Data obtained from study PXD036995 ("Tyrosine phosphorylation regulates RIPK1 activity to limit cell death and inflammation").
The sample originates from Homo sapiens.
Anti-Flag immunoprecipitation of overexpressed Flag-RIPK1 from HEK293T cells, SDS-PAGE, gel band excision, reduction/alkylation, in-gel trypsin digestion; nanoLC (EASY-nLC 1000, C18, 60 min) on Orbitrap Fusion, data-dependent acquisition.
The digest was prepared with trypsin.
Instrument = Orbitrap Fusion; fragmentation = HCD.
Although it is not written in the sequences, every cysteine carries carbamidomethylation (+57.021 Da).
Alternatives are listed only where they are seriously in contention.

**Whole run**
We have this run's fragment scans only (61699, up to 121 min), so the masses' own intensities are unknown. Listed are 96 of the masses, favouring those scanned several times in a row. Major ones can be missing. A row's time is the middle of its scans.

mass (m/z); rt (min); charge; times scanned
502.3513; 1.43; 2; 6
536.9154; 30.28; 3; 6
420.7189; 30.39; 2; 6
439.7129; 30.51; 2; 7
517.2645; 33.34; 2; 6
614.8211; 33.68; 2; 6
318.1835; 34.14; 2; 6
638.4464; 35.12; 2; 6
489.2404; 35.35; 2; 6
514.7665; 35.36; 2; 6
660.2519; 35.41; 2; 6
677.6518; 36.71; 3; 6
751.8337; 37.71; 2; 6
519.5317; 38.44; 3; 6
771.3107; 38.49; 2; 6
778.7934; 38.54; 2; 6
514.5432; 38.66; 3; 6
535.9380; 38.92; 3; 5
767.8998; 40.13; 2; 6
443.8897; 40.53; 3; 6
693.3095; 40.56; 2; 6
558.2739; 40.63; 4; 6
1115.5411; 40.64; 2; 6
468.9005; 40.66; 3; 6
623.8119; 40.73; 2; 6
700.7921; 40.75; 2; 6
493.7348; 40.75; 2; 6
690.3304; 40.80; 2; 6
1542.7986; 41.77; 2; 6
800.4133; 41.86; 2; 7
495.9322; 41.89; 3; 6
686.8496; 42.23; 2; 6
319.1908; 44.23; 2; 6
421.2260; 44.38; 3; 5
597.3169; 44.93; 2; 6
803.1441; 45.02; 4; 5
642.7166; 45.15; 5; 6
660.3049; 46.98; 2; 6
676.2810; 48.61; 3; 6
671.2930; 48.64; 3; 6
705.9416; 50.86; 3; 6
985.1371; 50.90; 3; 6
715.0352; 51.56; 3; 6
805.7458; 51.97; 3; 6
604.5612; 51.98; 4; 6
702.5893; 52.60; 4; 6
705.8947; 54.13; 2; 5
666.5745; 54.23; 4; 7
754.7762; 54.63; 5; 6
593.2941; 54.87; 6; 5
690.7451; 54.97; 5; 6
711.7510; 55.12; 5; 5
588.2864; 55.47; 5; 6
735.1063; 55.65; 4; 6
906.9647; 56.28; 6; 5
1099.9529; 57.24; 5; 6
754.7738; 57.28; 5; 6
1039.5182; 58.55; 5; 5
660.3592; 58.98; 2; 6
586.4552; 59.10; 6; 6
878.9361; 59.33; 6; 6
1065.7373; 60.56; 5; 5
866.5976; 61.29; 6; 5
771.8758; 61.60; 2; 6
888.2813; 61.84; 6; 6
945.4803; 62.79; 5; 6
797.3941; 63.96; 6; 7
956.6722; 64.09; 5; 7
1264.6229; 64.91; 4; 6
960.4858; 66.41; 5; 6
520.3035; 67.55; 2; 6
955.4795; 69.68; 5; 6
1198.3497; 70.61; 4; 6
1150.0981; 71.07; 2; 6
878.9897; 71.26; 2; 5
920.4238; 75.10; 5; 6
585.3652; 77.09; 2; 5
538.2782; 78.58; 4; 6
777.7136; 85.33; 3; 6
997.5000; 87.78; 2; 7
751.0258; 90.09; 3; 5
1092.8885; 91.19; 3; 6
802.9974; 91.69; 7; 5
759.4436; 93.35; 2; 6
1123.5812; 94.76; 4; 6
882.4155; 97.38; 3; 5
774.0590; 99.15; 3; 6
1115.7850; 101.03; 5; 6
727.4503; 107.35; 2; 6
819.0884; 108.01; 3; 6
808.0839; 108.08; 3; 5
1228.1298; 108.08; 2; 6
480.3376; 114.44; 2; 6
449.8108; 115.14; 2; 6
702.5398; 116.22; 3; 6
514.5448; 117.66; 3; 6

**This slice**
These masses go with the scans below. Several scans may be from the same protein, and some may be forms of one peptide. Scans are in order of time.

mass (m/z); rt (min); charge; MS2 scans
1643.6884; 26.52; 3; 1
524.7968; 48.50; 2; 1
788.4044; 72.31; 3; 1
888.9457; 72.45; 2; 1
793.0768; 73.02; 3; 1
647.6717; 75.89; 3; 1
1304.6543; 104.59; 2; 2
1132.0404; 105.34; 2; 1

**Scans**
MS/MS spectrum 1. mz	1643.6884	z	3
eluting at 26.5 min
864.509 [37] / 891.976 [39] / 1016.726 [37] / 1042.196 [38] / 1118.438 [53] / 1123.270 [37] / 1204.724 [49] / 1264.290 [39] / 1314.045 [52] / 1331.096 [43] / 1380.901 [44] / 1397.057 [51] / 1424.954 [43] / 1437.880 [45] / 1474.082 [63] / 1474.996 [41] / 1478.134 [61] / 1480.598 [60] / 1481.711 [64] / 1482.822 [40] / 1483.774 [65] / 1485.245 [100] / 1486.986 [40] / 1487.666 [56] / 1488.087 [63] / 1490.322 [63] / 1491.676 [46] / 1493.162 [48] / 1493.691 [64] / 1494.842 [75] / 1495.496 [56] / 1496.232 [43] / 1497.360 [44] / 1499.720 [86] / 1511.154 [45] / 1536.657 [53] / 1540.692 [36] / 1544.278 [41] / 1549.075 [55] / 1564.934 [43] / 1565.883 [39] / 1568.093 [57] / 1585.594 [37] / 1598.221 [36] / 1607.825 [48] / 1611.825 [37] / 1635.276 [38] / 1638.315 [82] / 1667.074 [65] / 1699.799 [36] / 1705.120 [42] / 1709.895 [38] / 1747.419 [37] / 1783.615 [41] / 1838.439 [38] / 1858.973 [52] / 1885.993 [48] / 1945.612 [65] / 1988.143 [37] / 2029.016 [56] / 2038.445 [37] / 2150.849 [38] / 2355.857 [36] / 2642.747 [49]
Ions assigned: no ion series assigned
Proposed peptide: no peptide assigned

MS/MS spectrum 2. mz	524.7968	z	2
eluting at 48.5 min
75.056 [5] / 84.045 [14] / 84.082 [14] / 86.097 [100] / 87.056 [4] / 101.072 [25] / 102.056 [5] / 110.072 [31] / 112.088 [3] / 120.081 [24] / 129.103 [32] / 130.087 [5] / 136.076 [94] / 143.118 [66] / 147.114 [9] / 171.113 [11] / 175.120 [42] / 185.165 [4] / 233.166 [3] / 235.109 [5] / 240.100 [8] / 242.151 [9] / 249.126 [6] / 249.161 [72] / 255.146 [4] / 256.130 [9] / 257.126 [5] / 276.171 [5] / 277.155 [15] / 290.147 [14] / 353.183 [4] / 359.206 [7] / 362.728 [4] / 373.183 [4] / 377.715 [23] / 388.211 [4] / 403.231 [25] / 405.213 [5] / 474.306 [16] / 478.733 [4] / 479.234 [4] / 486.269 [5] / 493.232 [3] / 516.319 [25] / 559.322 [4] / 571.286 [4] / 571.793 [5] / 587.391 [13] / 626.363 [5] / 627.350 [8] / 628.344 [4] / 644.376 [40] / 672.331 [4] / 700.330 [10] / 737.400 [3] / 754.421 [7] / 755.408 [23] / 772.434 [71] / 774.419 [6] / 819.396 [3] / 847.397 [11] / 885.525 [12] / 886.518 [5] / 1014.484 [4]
Ions assigned:
* 84.045 = imm Q-NH3
* 86.097 = imm L/I
* 101.072 = a2
* 112.088 = imm R-NH3
* 136.076 = imm Y
* 175.120 = y1
* 242.151 = b3
* 290.147 = y2
* 403.231 = y3
* 405.213 = b4
* 516.319 = y4
* 626.363 = y5-H2O
* 627.350 = y5-NH3
* 628.344 = b6-H2O
* 644.376 = y5
Proposed peptide: GALYQLIDR
Posterior probability: 99%

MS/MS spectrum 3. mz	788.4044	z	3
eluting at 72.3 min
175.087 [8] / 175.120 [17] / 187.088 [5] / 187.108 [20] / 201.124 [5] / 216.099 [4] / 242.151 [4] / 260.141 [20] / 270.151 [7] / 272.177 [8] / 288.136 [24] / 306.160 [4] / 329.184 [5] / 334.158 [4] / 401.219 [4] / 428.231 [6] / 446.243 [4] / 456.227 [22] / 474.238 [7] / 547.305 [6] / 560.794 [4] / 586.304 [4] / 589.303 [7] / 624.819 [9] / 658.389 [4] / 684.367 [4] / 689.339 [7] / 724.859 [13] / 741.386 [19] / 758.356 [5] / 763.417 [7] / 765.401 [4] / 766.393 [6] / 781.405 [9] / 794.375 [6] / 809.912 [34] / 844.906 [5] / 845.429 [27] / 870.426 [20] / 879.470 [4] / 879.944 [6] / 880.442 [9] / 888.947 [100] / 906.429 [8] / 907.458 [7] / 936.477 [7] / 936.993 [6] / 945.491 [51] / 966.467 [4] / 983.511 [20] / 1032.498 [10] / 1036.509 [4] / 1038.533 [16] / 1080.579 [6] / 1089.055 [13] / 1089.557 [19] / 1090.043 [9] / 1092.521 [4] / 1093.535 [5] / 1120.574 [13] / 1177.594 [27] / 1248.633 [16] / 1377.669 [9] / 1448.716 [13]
Ions assigned:
* 175.120 = y1
* 187.108 = b2
* 201.124 = internal VT
* 216.099 = internal SAG
* 242.151 = internal AGL
* 260.141 = internal TW-CO
* 288.136 = internal TW
* 329.184 = internal ISAG
* 401.219 = internal TWI
* 446.243 = a4
* 456.227 = b4-H2O
* 474.238 = b4
* 547.305 = y4
* 560.794 = y9^2+
* 589.303 = y10^2+
* 624.819 = y11^2+
* 684.367 = y5
* 689.339 = y12^2+
* 724.859 = y13^2+
* 741.386 = y6
* 781.405 = y14^2+
* 809.912 = y15^2+
* 845.429 = y16^2+
* 870.426 = y7
* 879.944 = y17-H2O^2+
* 880.442 = y17-NH3^2+
* 888.947 = y17^2+
* 936.477 = y18-H2O^2+
* 945.491 = y18^2+
* 983.511 = y8
* 1036.509 = b20-H2O^2+
* 1038.533 = y19^2+
* 1089.055 = y20^2+
* 1089.557 = y20^2+ M+1
* 1120.574 = y9
* 1177.594 = y10
* 1248.633 = y11
* 1377.669 = y12
* 1448.716 = y13
Proposed peptide: SVTWISAGLAEAGHLEGHCLVR
Posterior probability: 99%

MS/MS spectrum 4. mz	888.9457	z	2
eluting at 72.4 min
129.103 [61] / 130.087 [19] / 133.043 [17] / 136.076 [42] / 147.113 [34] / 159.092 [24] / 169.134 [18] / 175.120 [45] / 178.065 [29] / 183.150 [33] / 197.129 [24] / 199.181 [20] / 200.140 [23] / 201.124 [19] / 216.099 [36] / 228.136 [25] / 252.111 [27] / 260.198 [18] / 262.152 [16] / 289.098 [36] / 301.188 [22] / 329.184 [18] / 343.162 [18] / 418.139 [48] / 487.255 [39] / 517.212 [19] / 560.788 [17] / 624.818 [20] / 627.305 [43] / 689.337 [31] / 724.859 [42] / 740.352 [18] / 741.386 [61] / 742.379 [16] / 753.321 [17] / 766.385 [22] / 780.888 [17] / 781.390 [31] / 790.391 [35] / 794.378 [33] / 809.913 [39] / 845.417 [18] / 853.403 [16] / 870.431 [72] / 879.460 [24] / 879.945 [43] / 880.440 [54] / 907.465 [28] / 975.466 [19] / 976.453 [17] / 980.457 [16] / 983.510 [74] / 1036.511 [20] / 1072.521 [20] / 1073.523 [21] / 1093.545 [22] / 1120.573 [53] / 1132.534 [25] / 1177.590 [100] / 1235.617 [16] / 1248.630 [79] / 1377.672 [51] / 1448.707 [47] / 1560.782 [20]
Compared with scan 3, the neutral mass is about 586.31 Da lighter. The peaks in common include that scan's y10, y11, y11^2+, y12, y12^2+, y13, y13^2+ and y15^2+.
Ions assigned:
* 133.043 = imm C(cam)
* 175.120 = y1
* 216.099 = b3
* 301.188 = a4
* 329.184 = b4
* 560.788 = y9^2+
* 624.818 = y11^2+
* 689.337 = y12^2+
* 724.859 = y13^2+
* 741.386 = y6
* 766.385 = a9
* 794.378 = b9
* 809.913 = y15^2+
* 853.403 = y7-NH3
* 870.431 = y7
* 879.945 = prec-H2O^2+
* 880.440 = prec-NH3^2+
* 907.465 = b10
* 983.510 = y8
* 1036.511 = b11
* 1120.573 = y9
* 1177.590 = y10
* 1248.630 = y11
* 1377.672 = y12
* 1448.707 = y13
Proposed peptide: SAGLAEAGHLEGHCLVR
Posterior probability: 99%

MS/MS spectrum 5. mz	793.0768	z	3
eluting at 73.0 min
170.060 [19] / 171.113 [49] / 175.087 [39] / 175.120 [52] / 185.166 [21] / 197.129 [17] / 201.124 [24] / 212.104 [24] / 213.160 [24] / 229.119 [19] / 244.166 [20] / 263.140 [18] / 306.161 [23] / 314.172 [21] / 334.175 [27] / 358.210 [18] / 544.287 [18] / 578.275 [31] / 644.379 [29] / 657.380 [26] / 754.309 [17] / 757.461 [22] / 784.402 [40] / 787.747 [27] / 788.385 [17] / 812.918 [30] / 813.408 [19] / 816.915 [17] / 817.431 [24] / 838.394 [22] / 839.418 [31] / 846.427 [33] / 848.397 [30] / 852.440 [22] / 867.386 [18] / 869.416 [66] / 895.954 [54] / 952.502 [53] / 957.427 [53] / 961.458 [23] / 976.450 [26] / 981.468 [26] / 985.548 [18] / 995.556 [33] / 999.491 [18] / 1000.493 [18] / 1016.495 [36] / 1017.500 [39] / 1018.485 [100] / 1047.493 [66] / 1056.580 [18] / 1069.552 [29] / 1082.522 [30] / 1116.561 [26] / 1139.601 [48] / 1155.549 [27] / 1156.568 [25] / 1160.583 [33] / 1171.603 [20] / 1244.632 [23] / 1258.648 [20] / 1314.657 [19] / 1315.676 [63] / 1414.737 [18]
Ions assigned: no ion series assigned
Proposed peptide: no peptide assigned

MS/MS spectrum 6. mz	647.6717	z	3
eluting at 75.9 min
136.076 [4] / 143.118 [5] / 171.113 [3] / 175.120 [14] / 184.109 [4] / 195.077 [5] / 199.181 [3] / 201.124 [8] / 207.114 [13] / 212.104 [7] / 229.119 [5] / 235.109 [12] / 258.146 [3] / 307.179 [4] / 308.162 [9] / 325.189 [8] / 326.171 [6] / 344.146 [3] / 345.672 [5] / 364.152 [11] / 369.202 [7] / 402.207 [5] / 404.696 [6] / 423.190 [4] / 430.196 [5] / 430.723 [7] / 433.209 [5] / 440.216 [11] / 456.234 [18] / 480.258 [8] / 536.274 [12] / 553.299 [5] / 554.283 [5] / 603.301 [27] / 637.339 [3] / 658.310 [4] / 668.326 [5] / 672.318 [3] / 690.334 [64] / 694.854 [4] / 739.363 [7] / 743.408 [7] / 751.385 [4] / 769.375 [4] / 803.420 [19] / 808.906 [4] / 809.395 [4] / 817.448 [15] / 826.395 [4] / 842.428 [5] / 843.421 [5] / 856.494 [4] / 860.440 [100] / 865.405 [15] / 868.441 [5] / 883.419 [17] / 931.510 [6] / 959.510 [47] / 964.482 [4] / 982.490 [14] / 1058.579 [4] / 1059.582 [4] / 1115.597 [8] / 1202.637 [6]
Ions assigned:
* 143.118 = internal GL-CO
* 171.113 = internal GL
* 175.120 = y1
* 184.109 = a2
* 195.077 = b2-NH3
* 201.124 = internal LS
* 207.114 = internal SF-CO
* 212.104 = b2
* 229.119 = internal LD
* 235.109 = internal SF
* 258.146 = internal GLS
* 307.179 = b3-H2O
* 308.162 = b3-NH3
* 325.189 = b3
* 326.171 = internal PLD
* 344.146 = internal DID
* 345.672 = y6^2+
* 369.202 = y3
* 402.207 = y7^2+
* 423.190 = b4-NH3
* 430.723 = y8^2+
* 440.216 = b4
* 456.234 = y4
* 480.258 = y9^2+
* 536.274 = b5-NH3
* 553.299 = b5
* 554.283 = internal PLDID
* 603.301 = y5
* 637.339 = y13^2+
* 668.326 = b6
* 672.318 = y6-H2O
* 690.334 = y6
* 694.854 = y14^2+
* 739.363 = b7
* 751.385 = y15^2+
* 803.420 = y7
* 808.906 = y16^2+
* 826.395 = b8
* 842.428 = y8-H2O
* 843.421 = y8-NH3
* 860.440 = y8
* 865.405 = b9-H2O
* 883.419 = b9
* 959.510 = y9
* 964.482 = b10-H2O
* 982.490 = b10
* 1058.579 = y10
* 1059.582 = y10 M+1
* 1115.597 = y11
* 1202.637 = y12
Proposed peptide: NPLDIDASGVVGLSFSGHR
Posterior probability: 98%

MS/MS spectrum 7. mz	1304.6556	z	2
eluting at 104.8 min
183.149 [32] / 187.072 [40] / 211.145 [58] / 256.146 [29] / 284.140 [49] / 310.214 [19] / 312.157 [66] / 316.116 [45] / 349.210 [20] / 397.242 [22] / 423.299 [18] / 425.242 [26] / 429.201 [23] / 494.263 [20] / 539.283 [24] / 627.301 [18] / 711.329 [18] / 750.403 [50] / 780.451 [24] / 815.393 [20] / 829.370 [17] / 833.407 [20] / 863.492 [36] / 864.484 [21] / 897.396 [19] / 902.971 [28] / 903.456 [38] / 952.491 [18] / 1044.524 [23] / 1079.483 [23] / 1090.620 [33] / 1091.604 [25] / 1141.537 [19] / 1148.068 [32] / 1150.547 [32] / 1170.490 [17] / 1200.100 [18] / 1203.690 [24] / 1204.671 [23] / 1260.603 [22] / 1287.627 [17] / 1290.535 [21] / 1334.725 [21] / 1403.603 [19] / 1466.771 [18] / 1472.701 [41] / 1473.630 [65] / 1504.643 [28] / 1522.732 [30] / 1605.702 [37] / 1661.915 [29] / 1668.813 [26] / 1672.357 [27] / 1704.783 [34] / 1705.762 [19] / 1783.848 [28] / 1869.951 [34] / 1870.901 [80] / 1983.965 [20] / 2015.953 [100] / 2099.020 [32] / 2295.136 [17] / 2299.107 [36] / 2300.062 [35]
Ions assigned:
* 310.214 = internal IPV
* 312.157 = internal PVD
* 349.210 = y3
* 425.242 = internal IPVD
* 627.301 = internal PVDISD
* 750.403 = y7
* 863.492 = y8
* 1091.604 = y10
* 1148.068 = y21^2+
* 1204.671 = y11
* 1466.771 = y13
* 1668.813 = y15
* 1783.848 = y16
* 1870.901 = y17
* 1983.965 = y18
* 2099.020 = y19
* 2295.136 = y21
Proposed peptide: ISIPVDISDSDMMLN(deam)IINSSITTK
Posterior probability: 55%

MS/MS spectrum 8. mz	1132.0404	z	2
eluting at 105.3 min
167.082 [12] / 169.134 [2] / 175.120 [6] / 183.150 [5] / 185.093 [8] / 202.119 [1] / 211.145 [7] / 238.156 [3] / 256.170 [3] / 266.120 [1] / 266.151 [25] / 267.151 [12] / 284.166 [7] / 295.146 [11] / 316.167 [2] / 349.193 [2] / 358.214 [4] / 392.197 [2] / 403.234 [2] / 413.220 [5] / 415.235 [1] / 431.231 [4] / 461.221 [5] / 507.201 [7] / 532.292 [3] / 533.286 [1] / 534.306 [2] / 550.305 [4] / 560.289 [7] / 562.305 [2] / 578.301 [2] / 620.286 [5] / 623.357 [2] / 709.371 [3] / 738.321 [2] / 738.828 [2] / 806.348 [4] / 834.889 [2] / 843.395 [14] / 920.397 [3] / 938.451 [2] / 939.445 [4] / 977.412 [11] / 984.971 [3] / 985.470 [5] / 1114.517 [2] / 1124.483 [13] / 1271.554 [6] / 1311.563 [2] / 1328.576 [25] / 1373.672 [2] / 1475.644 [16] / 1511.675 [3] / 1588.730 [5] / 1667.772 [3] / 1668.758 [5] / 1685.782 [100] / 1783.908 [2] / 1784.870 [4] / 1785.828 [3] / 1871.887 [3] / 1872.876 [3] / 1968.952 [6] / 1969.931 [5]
Ions assigned:
* 167.082 = internal PS-H2O
* 175.120 = y1
* 183.150 = internal PL-CO
* 185.093 = internal PS
* 211.145 = internal PL
* 267.151 = a2
* 295.146 = b2
* 358.214 = internal PLF
* 392.197 = b3
* 415.235 = internal PLFG
* 431.231 = internal FPSV
* 461.221 = b4-H2O
* 507.201 = y4
* 550.305 = a5
* 560.289 = b5-H2O
* 562.305 = internal PLFGF
* 578.301 = b5
* 620.286 = y5
* 709.371 = internal PLFGFF
* 738.321 = y13^2+
* 738.828 = y13^2+ M+1
* 806.348 = y7
* 834.889 = y15-NH3^2+
* 843.395 = y15^2+
* 920.397 = y8
* 977.412 = y9
* 984.971 = y18^2+
* 985.470 = y18^2+ M+1
* 1124.483 = y10
* 1271.554 = y11
* 1328.576 = y12
* 1475.644 = y13
* 1588.730 = y14
* 1667.772 = y15-H2O
* 1668.758 = y15-NH3
* 1685.782 = y15
* 1871.887 = y17
* 1872.876 = y17 M+1
* 1968.952 = y18
Proposed peptide: FFPSVPLFGFFGNGEIGCDR
Posterior probability: 99%

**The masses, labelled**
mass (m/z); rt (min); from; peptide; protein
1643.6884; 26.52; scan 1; unassigned; -
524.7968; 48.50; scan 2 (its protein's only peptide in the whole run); GALYQLIDR; TLL1 (rests on one peptide)
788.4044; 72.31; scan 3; SVTWISAGLAEAGHLEGHCLVR; FBXO22
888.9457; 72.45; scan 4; SAGLAEAGHLEGHCLVR; FBXO22
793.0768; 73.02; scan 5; unassigned; -
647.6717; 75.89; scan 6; NPLDIDASGVVGLSFSGHR; FBXO22
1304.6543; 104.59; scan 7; ISIPVDISDSDMMLN(deam)IINSSITTK (uncertain); CCT3, if the peptide is right
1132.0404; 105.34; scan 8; FFPSVPLFGFFGNGEIGCDR; FBXO22

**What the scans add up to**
- Scans 3, 4, 6 and 8: 4 peptides of F-box only protein 22 (FBXO22, Q8NEZ5). These scans cover residues 65-86, 266-284 and 348-367 of its 403 residues.